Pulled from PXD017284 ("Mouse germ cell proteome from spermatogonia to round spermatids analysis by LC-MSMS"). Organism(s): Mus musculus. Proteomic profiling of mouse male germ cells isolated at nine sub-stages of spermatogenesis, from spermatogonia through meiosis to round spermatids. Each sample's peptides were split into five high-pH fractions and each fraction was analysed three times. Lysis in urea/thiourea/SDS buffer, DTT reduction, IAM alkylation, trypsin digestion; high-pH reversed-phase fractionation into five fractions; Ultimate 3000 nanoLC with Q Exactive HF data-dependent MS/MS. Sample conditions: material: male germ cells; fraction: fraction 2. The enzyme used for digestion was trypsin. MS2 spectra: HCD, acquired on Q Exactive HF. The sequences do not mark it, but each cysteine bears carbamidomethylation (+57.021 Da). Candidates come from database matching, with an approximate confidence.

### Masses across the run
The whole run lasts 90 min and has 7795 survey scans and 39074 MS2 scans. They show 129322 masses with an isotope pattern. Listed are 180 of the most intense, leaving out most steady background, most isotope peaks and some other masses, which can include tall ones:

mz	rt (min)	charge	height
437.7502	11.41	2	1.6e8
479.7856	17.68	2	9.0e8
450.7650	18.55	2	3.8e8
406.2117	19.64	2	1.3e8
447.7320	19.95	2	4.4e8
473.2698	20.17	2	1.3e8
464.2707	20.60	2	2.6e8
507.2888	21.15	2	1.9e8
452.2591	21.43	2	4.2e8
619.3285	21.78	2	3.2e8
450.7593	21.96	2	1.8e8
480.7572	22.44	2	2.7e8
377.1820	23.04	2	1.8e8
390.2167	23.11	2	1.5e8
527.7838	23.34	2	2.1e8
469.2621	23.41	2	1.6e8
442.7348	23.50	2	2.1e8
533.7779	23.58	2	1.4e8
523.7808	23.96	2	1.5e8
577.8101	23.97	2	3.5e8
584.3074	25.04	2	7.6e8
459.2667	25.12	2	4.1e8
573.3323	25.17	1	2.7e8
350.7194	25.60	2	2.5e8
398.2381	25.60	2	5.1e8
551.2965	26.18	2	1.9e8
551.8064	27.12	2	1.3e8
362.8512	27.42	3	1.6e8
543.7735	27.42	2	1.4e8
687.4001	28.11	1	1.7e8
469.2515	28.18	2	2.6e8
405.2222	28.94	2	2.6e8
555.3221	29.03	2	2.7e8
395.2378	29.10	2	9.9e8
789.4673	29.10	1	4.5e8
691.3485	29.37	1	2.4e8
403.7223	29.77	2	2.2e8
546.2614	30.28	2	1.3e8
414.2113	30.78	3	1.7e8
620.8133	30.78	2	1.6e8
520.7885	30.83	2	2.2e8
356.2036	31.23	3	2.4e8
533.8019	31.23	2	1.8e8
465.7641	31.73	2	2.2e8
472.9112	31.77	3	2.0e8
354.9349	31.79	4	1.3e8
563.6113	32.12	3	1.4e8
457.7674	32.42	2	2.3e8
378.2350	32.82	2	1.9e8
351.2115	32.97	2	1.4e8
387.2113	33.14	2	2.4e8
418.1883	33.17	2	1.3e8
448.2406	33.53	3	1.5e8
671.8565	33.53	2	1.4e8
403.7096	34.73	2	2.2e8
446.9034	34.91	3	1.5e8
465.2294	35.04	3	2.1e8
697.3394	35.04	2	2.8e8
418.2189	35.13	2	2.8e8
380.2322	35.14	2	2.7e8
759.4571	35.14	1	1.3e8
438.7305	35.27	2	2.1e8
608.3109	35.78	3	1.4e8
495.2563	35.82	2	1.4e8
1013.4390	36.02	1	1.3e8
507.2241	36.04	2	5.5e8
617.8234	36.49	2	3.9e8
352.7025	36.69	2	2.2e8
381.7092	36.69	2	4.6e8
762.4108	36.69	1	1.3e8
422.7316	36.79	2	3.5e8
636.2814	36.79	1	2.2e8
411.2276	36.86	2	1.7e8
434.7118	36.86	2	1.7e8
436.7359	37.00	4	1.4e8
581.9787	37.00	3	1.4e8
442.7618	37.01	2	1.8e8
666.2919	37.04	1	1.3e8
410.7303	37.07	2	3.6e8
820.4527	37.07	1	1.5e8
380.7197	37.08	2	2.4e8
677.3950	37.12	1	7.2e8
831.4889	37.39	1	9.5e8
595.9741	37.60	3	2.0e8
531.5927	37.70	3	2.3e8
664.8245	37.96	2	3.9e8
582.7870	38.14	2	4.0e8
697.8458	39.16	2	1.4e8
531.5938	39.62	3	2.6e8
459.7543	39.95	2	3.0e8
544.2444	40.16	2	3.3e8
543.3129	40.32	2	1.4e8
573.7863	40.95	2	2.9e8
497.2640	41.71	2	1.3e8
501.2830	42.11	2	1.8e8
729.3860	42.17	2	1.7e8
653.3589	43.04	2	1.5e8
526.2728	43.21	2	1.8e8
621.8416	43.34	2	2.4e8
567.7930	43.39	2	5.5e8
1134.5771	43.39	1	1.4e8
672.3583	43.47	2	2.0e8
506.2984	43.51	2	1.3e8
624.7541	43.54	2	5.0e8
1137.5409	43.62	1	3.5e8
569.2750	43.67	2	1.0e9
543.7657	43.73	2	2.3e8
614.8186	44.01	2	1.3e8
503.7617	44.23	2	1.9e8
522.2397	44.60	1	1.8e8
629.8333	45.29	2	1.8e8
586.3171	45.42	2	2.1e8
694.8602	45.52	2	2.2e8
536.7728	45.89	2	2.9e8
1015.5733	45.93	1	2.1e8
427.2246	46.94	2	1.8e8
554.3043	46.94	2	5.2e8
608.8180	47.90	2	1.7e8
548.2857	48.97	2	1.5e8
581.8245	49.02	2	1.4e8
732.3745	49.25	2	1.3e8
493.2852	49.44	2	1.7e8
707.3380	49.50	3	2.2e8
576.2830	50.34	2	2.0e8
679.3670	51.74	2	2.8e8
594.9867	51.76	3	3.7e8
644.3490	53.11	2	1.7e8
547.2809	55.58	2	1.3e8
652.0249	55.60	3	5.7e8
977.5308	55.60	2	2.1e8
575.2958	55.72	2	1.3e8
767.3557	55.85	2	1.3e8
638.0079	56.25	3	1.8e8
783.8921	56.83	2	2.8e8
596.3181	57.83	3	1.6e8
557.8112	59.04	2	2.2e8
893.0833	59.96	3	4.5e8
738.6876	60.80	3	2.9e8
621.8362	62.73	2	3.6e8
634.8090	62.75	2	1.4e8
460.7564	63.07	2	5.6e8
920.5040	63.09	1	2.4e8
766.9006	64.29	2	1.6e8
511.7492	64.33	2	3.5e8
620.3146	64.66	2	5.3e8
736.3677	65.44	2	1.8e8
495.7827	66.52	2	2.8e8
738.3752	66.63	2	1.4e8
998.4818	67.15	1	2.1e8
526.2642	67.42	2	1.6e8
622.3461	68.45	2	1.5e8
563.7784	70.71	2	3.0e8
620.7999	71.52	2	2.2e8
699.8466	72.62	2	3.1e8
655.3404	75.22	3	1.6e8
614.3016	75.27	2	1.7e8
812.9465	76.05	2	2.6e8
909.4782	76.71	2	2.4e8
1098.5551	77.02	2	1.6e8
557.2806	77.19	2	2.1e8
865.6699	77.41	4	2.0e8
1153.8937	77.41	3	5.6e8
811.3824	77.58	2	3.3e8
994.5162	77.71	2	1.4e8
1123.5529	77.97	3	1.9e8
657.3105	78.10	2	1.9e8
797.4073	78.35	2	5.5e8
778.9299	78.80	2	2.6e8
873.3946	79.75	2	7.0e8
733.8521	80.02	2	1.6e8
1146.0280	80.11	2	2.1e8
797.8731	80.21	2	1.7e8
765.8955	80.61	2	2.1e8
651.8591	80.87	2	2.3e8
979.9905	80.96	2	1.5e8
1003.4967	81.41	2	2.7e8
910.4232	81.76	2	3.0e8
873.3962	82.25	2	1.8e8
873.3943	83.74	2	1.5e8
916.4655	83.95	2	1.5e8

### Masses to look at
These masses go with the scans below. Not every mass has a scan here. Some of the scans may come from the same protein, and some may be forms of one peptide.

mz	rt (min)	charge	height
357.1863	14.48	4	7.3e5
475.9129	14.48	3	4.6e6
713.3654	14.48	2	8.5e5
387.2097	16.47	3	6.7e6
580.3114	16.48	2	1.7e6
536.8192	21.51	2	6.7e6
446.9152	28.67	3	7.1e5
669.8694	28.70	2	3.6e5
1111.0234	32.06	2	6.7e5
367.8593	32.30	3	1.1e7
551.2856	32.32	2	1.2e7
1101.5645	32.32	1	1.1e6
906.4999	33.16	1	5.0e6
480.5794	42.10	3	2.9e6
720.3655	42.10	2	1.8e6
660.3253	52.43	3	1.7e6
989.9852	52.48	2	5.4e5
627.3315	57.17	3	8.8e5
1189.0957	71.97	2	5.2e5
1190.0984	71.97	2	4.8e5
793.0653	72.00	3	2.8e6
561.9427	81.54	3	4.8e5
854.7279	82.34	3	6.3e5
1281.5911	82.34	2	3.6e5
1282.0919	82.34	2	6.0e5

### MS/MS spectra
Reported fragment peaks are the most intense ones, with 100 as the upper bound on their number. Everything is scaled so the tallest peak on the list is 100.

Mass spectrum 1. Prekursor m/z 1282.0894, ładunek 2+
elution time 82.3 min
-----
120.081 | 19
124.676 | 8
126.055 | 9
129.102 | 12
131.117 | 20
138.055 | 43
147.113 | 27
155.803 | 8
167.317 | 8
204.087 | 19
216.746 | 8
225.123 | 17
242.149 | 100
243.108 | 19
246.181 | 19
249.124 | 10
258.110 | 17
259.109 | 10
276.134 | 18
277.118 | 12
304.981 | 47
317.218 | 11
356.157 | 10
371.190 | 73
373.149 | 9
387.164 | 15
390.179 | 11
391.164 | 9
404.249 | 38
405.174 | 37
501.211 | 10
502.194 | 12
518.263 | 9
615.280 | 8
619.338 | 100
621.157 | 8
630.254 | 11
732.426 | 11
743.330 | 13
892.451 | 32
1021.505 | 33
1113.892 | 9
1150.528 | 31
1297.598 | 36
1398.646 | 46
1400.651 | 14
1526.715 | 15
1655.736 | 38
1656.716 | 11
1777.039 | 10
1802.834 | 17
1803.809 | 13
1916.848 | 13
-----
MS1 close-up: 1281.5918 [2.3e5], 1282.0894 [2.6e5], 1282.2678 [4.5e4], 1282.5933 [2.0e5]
Proposed sequence: LQEFQNFEQTFEECISQSAVK with an M+1 precursor - secure, 99%
Fragment ions:
- 619.338: y6
- 242.149: b2
- 371.190: b3
- 1398.646: y12
- 404.249: y4
- 1655.736: y14
- 405.174: internal QEF
- 1297.598: y11
- 1021.505: y9
- 892.451: y8
- 1150.528: y10
- 147.113: y1
- 120.081: imm F
- 243.108: internal QN
- 246.181: y2
- 276.134: internal FQ
- 1802.834: y15
- 258.110: internal QE
- 225.123: b2-NH3
- 1526.715: y13
- 387.164: internal QEF-H2O
- 743.330: b6-NH3
- 1916.848: y16
- 129.102: y1-H2O
- 277.118: internal EF
- 732.426: y7
- 317.218: y3
- 259.109: internal EF-H2O
- 249.124: internal TF
- 518.263: b4

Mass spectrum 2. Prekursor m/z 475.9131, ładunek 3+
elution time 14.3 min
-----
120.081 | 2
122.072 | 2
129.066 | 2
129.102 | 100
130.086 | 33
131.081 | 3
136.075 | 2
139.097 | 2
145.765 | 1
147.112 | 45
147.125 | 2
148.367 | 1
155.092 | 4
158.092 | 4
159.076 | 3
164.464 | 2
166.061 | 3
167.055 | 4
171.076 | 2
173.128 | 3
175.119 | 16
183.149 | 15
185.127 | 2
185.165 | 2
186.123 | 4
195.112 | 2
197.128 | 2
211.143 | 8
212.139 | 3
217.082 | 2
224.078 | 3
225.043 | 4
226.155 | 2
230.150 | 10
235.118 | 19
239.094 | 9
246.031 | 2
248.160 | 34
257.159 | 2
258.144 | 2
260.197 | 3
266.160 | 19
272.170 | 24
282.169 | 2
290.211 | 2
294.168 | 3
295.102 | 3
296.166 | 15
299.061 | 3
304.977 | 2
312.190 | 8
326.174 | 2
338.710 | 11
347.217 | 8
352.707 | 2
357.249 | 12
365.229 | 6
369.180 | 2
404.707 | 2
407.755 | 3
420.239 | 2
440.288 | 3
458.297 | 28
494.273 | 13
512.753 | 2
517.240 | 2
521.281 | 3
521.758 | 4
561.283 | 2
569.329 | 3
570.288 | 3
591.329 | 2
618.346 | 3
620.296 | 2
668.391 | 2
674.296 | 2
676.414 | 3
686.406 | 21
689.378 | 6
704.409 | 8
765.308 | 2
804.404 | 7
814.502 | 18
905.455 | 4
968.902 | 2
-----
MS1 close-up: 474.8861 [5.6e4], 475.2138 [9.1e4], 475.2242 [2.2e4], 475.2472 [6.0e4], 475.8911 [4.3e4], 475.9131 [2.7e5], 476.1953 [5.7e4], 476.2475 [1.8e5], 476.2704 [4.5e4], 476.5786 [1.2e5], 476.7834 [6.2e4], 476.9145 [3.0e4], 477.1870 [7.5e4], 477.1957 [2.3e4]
Proposed sequence: TGKPHTDASSSPLK - secure, 99%
Fragment ions:
- 129.102: y1-H2O
- 147.112: y1
- 130.086: y1-NH3
- 266.160: y5(2+)
- 357.249: y3
- 804.404: y8
- 689.378: y7
- 905.455: y9
- 521.758: y10(2+)
- 131.081: a2
- 570.288: y11(2+)
- 618.346: y6
- 159.076: b2
- 260.197: y2
- 521.281: b5
- 512.753: y10-H2O(2+)
- 369.180: b7(2+)
- 561.283: y11-H2O(2+)
- 404.707: b8(2+)
- 257.159: y5-H2O(2+)

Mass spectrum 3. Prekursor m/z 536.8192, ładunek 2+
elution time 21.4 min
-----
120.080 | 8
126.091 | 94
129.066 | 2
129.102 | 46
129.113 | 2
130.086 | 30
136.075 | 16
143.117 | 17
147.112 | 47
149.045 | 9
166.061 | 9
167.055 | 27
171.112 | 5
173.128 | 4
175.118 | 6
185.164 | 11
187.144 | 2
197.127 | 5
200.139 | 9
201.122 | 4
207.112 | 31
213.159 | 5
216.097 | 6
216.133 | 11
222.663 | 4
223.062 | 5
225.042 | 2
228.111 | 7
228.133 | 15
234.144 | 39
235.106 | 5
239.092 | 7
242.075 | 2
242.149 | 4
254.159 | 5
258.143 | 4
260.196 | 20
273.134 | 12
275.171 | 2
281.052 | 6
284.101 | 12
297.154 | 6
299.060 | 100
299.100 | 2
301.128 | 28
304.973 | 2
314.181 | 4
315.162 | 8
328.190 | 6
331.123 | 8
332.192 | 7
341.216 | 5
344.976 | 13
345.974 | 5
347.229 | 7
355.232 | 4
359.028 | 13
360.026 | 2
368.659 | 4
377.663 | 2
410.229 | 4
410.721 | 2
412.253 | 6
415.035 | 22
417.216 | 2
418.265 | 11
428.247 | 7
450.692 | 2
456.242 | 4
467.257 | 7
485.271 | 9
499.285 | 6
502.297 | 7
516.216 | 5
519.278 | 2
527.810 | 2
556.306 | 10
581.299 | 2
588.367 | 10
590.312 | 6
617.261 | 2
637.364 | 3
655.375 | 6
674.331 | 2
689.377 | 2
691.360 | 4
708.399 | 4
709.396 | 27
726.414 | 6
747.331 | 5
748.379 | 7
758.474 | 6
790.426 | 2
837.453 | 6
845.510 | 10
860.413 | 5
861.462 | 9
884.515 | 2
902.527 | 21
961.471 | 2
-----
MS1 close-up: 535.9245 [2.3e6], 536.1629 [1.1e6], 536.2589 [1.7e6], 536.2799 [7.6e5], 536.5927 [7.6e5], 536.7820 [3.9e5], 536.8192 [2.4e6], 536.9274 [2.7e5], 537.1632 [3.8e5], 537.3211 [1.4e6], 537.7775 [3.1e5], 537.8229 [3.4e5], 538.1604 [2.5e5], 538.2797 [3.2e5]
Proposed sequence: KEAVAGLEKK - outside chance, 30%
Fragment ions:
- 147.112: y1
- 129.102: y1-H2O
- 130.086: y1-NH3
- 556.306: b6
- 428.247: b4
- 499.285: b5
- 258.143: b2
- 527.810: prec-H2O(2+)
Looks chimeric with: YHSQYHTVAGSDIK [z=3] - y2 260.196, b2 301.128, b4 516.216, y5 519.278, y6 590.312, y7 689.377, y8 790.426

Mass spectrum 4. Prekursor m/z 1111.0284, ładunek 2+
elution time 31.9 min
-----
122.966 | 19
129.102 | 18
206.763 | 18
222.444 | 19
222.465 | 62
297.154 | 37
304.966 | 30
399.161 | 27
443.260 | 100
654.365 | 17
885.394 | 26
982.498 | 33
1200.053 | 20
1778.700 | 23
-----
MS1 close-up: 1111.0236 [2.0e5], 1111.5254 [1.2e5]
Proposed sequence: SSHSICNVQHELSSPNPAQK with an M+1 precursor - uncertain, 60%
Fragment ions:
- 443.260: y4
- 297.154: internal PAQ
- 399.161: b4
- 885.394: b8
- 129.102: y1-H2O
- 654.365: y6

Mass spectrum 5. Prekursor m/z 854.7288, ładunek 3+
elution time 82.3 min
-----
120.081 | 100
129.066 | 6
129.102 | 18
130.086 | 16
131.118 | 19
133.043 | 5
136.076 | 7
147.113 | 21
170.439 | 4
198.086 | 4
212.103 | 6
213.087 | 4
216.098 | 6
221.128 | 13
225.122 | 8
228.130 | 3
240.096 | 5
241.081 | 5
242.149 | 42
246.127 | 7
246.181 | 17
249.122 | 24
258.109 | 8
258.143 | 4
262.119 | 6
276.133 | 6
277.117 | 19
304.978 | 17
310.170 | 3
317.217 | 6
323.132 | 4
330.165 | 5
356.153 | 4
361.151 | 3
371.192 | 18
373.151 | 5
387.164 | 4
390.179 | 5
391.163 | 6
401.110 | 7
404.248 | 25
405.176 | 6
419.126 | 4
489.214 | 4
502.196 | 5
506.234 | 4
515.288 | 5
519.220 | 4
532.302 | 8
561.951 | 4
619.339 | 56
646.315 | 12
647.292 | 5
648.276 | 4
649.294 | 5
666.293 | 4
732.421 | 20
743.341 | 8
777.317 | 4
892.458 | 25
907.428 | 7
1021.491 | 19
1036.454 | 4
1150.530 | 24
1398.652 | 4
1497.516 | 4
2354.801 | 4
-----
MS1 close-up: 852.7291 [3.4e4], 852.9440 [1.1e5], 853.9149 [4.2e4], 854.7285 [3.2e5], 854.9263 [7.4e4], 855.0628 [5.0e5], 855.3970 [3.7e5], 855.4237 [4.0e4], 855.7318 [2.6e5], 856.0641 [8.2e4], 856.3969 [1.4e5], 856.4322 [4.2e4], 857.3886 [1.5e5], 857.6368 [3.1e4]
Proposed sequence: LQEFQNFEQTFEECISQSAVK - secure, 99%
Fragment ions:
- 120.081: imm F
- 619.339: y6
- 242.149: b2
- 404.248: y4
- 892.458: y8
- 1150.530: y10
- 249.122: internal TF
- 147.113: y1
- 732.421: y7
- 277.117: internal EF
- 1021.491: y9
- 371.192: b3
- 129.102: y1-H2O
- 246.181: y2
- 130.086: y1-NH3
- 221.128: internal TF-CO
- 646.315: b5
- 258.109: internal QE
- 532.302: y5
- 743.341: b6-NH3
- 225.122: b2-NH3
- 907.428: b7
- 317.217: y3
- 262.119: internal NF
- 216.098: internal SQ
- 405.176: internal QEF
- 391.163: internal NFE
- 276.133: internal FQ
- 133.043: imm C(cam)
- 390.179: internal FQN
- 240.096: internal QE-H2O
- 373.151: internal NFE-H2O
- 1398.652: y12
- 198.086: internal SQ-H2O
- 387.164: internal QEF-H2O
- 519.220: internal EFQN
- 489.214: internal CISQ
- 258.143: y5-NH3(2+)
- 361.151: internal CIS
- 310.170: y6(2+)

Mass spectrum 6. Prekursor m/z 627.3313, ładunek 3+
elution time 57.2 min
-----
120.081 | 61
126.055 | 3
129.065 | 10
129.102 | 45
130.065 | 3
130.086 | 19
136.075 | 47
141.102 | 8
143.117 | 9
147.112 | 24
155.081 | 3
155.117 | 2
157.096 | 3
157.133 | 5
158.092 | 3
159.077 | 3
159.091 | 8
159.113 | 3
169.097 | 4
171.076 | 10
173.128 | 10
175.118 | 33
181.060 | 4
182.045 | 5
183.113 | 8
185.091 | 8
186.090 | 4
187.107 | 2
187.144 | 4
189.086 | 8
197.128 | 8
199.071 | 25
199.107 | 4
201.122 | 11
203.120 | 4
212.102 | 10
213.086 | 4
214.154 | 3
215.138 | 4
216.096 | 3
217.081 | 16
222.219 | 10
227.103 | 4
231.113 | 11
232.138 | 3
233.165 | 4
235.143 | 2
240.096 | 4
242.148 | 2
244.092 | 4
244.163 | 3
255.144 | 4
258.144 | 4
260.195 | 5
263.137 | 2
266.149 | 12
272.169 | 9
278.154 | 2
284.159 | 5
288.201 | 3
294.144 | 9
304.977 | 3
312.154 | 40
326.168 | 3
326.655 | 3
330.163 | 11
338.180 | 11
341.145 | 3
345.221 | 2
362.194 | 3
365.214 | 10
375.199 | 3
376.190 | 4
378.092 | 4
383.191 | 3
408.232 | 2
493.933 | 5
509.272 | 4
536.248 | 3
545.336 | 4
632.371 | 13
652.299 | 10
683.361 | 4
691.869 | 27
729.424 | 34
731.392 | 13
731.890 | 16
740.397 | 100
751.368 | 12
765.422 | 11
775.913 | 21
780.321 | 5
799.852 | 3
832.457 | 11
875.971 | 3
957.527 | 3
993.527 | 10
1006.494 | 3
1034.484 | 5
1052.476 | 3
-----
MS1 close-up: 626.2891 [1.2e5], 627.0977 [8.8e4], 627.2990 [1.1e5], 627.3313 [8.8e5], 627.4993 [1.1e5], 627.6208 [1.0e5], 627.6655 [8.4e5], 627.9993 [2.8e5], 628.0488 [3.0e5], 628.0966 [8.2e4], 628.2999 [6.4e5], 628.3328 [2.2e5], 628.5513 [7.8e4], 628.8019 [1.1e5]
Proposed sequence: ESLAPPGRDEVPSSLLGR - secure, 99%
Fragment ions:
- 740.397: y14(2+)
- 312.154: b3-H2O
- 729.424: y7
- 175.118: y1
- 691.869: y13(2+)
- 199.071: b2-H2O
- 775.913: y15(2+)
- 217.081: b2
- 731.890: y14-NH3(2+)
- 632.371: y6
- 731.392: y14-H2O(2+)
- 266.149: internal APP
- 201.122: internal SL
- 832.457: y16(2+)
- 330.163: b3
- 365.214: y7(2+)
- 173.128: internal SL-CO
- 652.299: internal PPGRDE
- 141.102: internal AP-CO
- 183.113: internal SL-H2O
- 189.086: a2
- 197.128: internal VP
- 185.091: internal PS
- 284.159: internal VPS
- 1034.484: b10-H2O
- 545.336: y5
- 169.097: internal AP
- 683.361: y13-NH3(2+)
- 383.191: b4-H2O
- 158.092: y1-NH3
- 232.138: y2
- 957.527: y9
- 157.096: internal PS-CO
- 875.971: y17(2+)
- 155.081: internal PG
- 326.168: internal EVP
- 345.221: y3
- 408.232: internal PPGR

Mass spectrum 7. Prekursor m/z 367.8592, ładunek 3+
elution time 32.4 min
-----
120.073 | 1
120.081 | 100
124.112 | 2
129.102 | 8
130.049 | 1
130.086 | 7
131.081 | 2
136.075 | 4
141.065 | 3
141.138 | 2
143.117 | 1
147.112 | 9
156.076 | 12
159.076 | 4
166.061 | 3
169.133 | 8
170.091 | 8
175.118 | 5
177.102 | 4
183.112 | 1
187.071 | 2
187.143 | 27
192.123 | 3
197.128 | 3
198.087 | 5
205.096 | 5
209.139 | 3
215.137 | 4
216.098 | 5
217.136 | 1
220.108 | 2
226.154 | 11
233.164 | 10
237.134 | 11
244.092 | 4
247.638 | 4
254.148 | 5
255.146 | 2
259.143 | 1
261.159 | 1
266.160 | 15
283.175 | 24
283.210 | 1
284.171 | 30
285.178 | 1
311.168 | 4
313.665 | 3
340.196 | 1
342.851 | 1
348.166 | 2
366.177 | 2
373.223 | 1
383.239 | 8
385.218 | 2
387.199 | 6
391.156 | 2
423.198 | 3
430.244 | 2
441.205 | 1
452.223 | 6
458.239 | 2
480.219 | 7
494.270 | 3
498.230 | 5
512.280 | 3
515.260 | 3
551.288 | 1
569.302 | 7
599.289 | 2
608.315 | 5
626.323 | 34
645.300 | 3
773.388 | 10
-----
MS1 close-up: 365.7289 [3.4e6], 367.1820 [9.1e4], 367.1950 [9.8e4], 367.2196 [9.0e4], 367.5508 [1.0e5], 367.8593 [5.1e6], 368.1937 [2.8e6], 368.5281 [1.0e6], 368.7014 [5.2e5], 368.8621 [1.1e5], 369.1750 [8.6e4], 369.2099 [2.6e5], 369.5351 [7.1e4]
Proposed sequence: GGTLFGGEVHK - secure, 99%
Fragment ions:
- 120.081: imm F
- 626.323: y6
- 284.171: y2
- 187.143: internal TL-CO
- 266.160: y2-H2O
- 237.134: internal VH
- 233.164: internal LF-CO
- 773.388: y7
- 147.112: y1
- 383.239: y3
- 129.102: y1-H2O
- 569.302: y5
- 130.086: y1-NH3
- 387.199: y7(2+)
- 198.087: b3-H2O
- 216.098: b3
- 205.096: internal FG
- 608.315: y6-H2O
- 215.137: internal TL
- 177.102: internal FG-CO
- 159.076: internal GT
- 244.092: internal GGE
- 247.638: y4-H2O(2+)
- 311.168: b4-H2O
- 141.065: internal GT-H2O
- 197.128: internal TL-H2O
- 209.139: internal VH-CO
- 494.270: y4-H2O
- 313.665: y6(2+)
- 512.280: y4
- 423.198: internal GEVH
- 192.123: y3(2+)
- 515.260: b6-H2O
- 366.177: internal EVH
- 458.239: b5-H2O
- 348.166: internal EVH-H2O
- 187.071: internal GE
- 131.081: internal GT-CO
- 551.288: y5-H2O
- 261.159: internal LF

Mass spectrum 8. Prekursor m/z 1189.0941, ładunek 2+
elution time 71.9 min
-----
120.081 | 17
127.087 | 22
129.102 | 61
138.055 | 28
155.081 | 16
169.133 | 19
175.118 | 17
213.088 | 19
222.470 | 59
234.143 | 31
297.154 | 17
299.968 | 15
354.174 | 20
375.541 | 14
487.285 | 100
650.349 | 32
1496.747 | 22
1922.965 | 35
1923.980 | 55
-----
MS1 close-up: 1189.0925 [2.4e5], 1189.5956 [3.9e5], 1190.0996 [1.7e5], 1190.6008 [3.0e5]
Proposed sequence: GPAQTPESLFKEDDVLYGPVSK - probable, 90%
Fragment ions:
- 487.285: y5
- 129.102: y1-H2O
- 1923.980: y17 iso1
- 1922.965: y17
- 650.349: y6
- 234.143: y2
- 127.087: a2
- 1496.747: y13
- 354.174: b4
- 120.081: imm F
- 297.154: internal PAQ
- 155.081: b2

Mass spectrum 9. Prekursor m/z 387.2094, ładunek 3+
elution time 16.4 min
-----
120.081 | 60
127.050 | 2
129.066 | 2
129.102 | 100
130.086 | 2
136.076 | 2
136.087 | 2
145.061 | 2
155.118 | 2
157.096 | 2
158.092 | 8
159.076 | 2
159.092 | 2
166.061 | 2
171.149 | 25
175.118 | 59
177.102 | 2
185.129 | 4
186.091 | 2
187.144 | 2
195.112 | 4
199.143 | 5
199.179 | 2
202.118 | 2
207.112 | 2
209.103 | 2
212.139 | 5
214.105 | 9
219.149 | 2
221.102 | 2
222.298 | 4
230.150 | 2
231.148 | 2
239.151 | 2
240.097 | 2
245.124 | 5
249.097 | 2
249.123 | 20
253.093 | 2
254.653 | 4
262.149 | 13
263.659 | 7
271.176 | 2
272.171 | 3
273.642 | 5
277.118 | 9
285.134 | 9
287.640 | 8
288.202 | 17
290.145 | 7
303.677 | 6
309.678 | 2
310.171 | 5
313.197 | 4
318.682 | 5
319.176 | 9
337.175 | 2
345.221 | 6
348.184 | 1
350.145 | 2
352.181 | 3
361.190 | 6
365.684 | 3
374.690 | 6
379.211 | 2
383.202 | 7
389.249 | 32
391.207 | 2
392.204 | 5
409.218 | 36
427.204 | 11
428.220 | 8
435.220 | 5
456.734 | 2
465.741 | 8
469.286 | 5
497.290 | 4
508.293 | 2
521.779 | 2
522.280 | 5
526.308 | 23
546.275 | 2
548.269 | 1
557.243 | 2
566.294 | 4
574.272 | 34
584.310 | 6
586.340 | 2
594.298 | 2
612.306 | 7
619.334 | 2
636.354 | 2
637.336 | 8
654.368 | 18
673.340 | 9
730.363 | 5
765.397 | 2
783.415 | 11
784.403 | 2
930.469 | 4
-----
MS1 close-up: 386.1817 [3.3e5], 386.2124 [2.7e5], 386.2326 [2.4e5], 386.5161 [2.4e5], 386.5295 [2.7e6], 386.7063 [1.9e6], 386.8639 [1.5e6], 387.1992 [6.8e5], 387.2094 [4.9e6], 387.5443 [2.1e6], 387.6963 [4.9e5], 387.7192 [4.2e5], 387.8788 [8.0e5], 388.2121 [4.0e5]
Proposed sequence: TKFEQHTIR - secure, 98%
Fragment ions:
- 120.081: imm F
- 175.118: y1
- 389.249: y3
- 526.308: y4
- 654.368: y5
- 288.202: y2
- 783.415: y6
- 319.176: y5-NH3(2+)
- 465.741: y7(2+)
- 158.092: y1-NH3
- 637.336: y5-NH3
- 263.659: y4(2+)
- 383.202: y6-H2O(2+)
- 318.682: y5-H2O(2+)
- 245.124: b4-NH3(2+)
- 392.204: y6(2+)
- 212.139: b2-H2O
- 254.653: y4-H2O(2+)
- 930.469: y7
- 508.293: y4-H2O
- 230.150: b2
- 456.734: y7-H2O(2+)
- 271.176: y2-NH3
- 636.354: y5-H2O
- 765.397: y6-H2O

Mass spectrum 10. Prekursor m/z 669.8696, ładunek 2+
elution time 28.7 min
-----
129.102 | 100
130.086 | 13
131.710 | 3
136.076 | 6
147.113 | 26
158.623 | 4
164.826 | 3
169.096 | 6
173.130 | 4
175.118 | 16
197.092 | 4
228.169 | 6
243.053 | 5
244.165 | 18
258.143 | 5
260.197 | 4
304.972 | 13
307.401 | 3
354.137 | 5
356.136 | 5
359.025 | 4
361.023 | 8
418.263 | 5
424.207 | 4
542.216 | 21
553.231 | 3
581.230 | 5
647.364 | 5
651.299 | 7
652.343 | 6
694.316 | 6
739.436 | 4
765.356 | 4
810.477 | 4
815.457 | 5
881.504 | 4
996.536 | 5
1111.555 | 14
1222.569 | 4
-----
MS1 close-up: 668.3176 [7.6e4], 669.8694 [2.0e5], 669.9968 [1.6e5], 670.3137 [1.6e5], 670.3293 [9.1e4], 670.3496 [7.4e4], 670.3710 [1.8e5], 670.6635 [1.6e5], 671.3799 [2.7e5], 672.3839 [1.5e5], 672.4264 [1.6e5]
Proposed sequence: VKDDAAAHIASLK - secure, 99%
Fragment ions:
- 129.102: y1-H2O
- 147.113: y1
- 1111.555: y11
- 130.086: y1-NH3
- 228.169: b2
- 996.536: y10
- 418.263: y4
- 739.436: y7
- 260.197: y2
- 881.504: y9
- 810.477: y8

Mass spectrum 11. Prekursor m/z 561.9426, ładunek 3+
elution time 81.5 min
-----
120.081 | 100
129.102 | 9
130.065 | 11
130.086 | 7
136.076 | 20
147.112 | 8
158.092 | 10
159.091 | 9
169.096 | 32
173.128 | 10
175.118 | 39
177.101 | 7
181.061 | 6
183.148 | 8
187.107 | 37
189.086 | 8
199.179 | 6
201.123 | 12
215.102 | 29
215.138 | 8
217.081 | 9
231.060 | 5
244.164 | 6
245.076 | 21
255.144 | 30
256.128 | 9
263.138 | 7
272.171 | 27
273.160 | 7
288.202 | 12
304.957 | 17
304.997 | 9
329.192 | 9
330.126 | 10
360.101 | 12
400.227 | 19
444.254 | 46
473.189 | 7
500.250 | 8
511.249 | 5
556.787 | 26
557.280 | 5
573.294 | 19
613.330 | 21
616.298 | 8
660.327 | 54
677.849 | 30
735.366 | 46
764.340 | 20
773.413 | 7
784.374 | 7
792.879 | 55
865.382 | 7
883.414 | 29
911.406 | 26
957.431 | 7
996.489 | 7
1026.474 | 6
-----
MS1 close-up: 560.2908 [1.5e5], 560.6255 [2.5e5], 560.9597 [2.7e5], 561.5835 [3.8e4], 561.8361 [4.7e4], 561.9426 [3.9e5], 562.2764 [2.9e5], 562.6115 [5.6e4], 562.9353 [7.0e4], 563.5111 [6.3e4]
Proposed sequence: unknown

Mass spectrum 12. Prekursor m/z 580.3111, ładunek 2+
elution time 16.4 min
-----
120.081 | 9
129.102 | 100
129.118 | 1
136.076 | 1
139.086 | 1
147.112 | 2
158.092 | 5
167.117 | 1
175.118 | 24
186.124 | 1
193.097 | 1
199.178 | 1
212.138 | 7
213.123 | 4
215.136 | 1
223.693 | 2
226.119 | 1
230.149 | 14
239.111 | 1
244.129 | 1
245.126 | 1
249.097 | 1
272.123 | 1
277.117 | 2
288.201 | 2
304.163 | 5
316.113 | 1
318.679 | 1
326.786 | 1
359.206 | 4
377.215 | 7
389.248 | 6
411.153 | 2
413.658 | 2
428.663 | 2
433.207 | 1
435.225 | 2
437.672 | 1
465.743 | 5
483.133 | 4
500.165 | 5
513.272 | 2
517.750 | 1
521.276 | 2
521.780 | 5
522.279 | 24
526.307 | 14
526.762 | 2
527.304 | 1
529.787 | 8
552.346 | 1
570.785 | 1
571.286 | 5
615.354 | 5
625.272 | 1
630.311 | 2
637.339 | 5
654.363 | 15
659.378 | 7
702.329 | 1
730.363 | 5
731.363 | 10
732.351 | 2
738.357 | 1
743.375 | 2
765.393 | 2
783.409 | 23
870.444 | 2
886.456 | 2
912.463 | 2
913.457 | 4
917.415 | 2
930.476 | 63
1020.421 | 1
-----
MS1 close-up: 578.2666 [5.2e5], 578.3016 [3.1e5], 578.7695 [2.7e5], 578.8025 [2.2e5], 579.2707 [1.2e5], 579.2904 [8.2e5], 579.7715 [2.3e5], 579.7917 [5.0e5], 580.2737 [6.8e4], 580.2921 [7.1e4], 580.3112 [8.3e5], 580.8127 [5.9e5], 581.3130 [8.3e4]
Same neutral mass as scan 9, at another charge and at about the same time. Recurring here: scan 9's y1, y2, y3, y4, y5, y6, y7 and y7(2+).
Proposed sequence: TKFEQHTIR - secure, 99%
Fragment ions:
- 930.476: y7
- 175.118: y1
- 783.409: y6
- 654.363: y5
- 526.307: y4
- 230.149: b2
- 120.081: imm F
- 529.787: y8(2+)
- 212.138: b2-H2O
- 377.215: b3
- 389.248: y3
- 158.092: y1-NH3
- 465.743: y7(2+)
- 637.339: y5-NH3
- 213.123: b2-NH3
- 359.206: b3-H2O
- 913.457: y7-NH3
- 277.117: internal FE
- 288.201: y2
- 912.463: y7-H2O
- 765.393: y6-H2O
- 521.276: y8-NH3(2+)
- 239.111: internal HT
- 318.679: y5-H2O(2+)
- 215.136: internal TI

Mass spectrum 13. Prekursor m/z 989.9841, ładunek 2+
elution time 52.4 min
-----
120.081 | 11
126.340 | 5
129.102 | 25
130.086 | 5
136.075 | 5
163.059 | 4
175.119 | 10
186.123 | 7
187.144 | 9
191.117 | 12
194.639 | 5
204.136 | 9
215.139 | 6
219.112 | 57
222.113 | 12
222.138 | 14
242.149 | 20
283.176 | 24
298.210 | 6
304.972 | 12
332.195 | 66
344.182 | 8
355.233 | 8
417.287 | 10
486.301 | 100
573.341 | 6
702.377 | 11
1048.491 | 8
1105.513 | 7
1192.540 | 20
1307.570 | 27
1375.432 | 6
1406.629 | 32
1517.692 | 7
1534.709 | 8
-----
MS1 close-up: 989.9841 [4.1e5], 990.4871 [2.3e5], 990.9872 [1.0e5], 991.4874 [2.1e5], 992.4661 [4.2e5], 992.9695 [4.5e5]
Proposed sequence: FALLQVDSGSGSDSEPGKGK - secure, 99%
Fragment ions:
- 486.301: y5
- 332.195: b3
- 219.112: b2
- 1406.629: y15
- 1307.570: y14
- 129.102: y1-H2O
- 283.176: internal PGK
- 242.149: internal LQ
- 1192.540: y13
- 191.117: a2
- 120.081: imm F
- 702.377: y7
- 204.136: y2
- 1534.709: y16
- 1048.491: y11
- 355.233: internal LLQ
- 186.123: y2-H2O
- 1517.692: y16-NH3
- 1105.513: y12
- 573.341: b5
- 298.210: internal ALL
- 130.086: y1-NH3

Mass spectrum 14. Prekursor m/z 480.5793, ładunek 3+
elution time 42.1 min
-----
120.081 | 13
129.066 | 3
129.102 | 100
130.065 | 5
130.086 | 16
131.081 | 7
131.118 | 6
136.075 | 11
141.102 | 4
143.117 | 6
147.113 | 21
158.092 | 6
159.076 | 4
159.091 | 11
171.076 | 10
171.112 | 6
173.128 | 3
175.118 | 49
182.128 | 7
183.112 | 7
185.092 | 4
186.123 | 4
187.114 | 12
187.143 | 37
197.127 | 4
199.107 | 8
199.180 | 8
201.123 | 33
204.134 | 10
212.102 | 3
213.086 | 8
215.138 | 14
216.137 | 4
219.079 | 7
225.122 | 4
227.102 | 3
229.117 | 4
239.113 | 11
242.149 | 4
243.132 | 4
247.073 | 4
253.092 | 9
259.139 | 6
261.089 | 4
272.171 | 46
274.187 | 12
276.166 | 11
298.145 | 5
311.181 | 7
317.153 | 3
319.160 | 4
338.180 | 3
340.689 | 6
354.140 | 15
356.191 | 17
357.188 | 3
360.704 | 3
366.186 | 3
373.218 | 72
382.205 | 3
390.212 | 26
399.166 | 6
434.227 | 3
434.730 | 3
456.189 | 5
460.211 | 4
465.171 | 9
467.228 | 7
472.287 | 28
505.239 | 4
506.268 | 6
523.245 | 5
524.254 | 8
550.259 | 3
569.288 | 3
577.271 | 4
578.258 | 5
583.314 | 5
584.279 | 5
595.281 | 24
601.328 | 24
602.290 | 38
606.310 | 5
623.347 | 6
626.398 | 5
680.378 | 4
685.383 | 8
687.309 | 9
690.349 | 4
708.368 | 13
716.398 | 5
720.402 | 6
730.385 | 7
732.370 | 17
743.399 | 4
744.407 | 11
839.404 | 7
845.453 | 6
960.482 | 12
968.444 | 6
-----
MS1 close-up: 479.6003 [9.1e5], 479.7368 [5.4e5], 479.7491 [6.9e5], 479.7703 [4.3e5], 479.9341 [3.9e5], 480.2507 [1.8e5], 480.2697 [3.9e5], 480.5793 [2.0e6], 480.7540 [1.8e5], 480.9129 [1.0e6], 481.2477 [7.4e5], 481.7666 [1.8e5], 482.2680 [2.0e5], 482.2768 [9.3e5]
Proposed sequence: LQTHDIMEVPTR - secure, 99%
Fragment ions:
- 373.218: y3
- 175.118: y1
- 472.287: y4
- 601.328: y5
- 595.281: b5
- 732.370: y6
- 356.191: y3-NH3
- 354.140: internal THD
- 708.368: b6
- 187.114: y3(2+)
- 960.482: y8
- 276.166: y2
- 839.404: b7
- 158.092: y1-NH3
- 259.139: y2-NH3
- 845.453: y7
- 968.444: b8
- 298.145: b5(2+)
- 578.258: b5-NH3
- 583.314: y5-H2O
- 225.122: b2-NH3
- 242.149: b2
- 577.271: b5-H2O
- 690.349: b6-H2O

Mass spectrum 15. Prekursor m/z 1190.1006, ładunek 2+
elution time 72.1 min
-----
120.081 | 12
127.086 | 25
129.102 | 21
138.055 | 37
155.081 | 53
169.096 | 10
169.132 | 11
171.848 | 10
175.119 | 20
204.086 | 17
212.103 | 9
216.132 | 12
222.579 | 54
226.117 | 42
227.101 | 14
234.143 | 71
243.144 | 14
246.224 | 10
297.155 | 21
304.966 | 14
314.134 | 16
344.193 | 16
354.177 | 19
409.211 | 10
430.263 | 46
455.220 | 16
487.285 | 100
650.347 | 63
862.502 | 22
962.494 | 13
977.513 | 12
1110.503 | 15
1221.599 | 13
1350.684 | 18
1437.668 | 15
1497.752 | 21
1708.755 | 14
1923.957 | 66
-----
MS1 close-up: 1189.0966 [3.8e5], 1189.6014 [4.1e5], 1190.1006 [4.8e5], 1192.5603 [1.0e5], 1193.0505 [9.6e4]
Proposed sequence: GPAQTPESLFKEDDVLYGPVSK with an M+2 precursor - secure, 99%
Fragment ions:
- 487.285: y5
- 234.143: y2
- 650.347: y6
- 155.081: b2
- 430.263: y4
- 226.117: b3
- 127.086: a2
- 862.502: y8
- 129.102: y1-H2O
- 297.155: internal PAQ
- 354.177: b4
- 314.134: internal PES
- 455.220: b5
- 227.101: internal PE
- 1221.599: y11
- 120.081: imm F
- 977.513: y9
- 216.132: y2-H2O
- 169.096: internal PA

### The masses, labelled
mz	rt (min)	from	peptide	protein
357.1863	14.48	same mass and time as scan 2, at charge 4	TGKPHTDASSSPLK	Mgme1
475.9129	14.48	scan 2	TGKPHTDASSSPLK	Mgme1
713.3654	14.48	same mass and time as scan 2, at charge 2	TGKPHTDASSSPLK	Mgme1
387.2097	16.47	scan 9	TKFEQHTIR	Mfn1
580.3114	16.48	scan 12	TKFEQHTIR	Mfn1
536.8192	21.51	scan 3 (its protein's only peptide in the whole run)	KEAVAGLEKK (only a guess)	Cep164, if the peptide is right (rests on one peptide)
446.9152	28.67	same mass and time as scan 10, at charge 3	VKDDAAAHIASLK	Cep162
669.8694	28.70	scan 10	VKDDAAAHIASLK	Cep162
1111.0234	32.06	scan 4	SSHSICNVQHELSSPNPAQK with an M+1 precursor (uncertain)	Gkap1, if the peptide is right
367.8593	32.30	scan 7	GGTLFGGEVHK	Tmpo
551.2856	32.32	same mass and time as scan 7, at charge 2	GGTLFGGEVHK	Tmpo
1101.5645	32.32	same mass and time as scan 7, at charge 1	GGTLFGGEVHK	Tmpo
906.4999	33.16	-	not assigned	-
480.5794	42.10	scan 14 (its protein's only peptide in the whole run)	LQTHDIMEVPTR	Washc5 (rests on one peptide)
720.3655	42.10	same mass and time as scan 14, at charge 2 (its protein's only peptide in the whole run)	LQTHDIMEVPTR	Washc5 (rests on one peptide)
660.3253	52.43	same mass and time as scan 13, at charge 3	FALLQVDSGSGSDSEPGKGK	Gkap1
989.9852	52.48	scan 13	FALLQVDSGSGSDSEPGKGK	Gkap1
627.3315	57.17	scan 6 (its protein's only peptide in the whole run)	ESLAPPGRDEVPSSLLGR	Nr3c1 (rests on one peptide)
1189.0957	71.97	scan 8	GPAQTPESLFKEDDVLYGPVSK	Mgme1
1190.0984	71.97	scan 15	GPAQTPESLFKEDDVLYGPVSK with an M+2 precursor	Mgme1
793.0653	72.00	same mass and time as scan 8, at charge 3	GPAQTPESLFKEDDVLYGPVSK	Mgme1
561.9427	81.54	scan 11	not assigned	-
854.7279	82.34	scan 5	LQEFQNFEQTFEECISQSAVK	Mfn1
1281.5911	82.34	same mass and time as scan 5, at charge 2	LQEFQNFEQTFEECISQSAVK	Mfn1
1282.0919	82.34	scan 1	LQEFQNFEQTFEECISQSAVK with an M+1 precursor	Mfn1

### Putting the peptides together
- Scans 1, 5, 9 and 12: 2 peptides of Mitofusin-1 (Mfn1, Q811U4). These scans cover residues 314-343 of its 741 residues.
- Scans 2, 8 and 15: 2 peptides of Mitochondrial genome maintenance exonuclease 1 (Mgme1, Q9CXC3). These scans cover residues 61-82 and 107-120 of its 338 residues.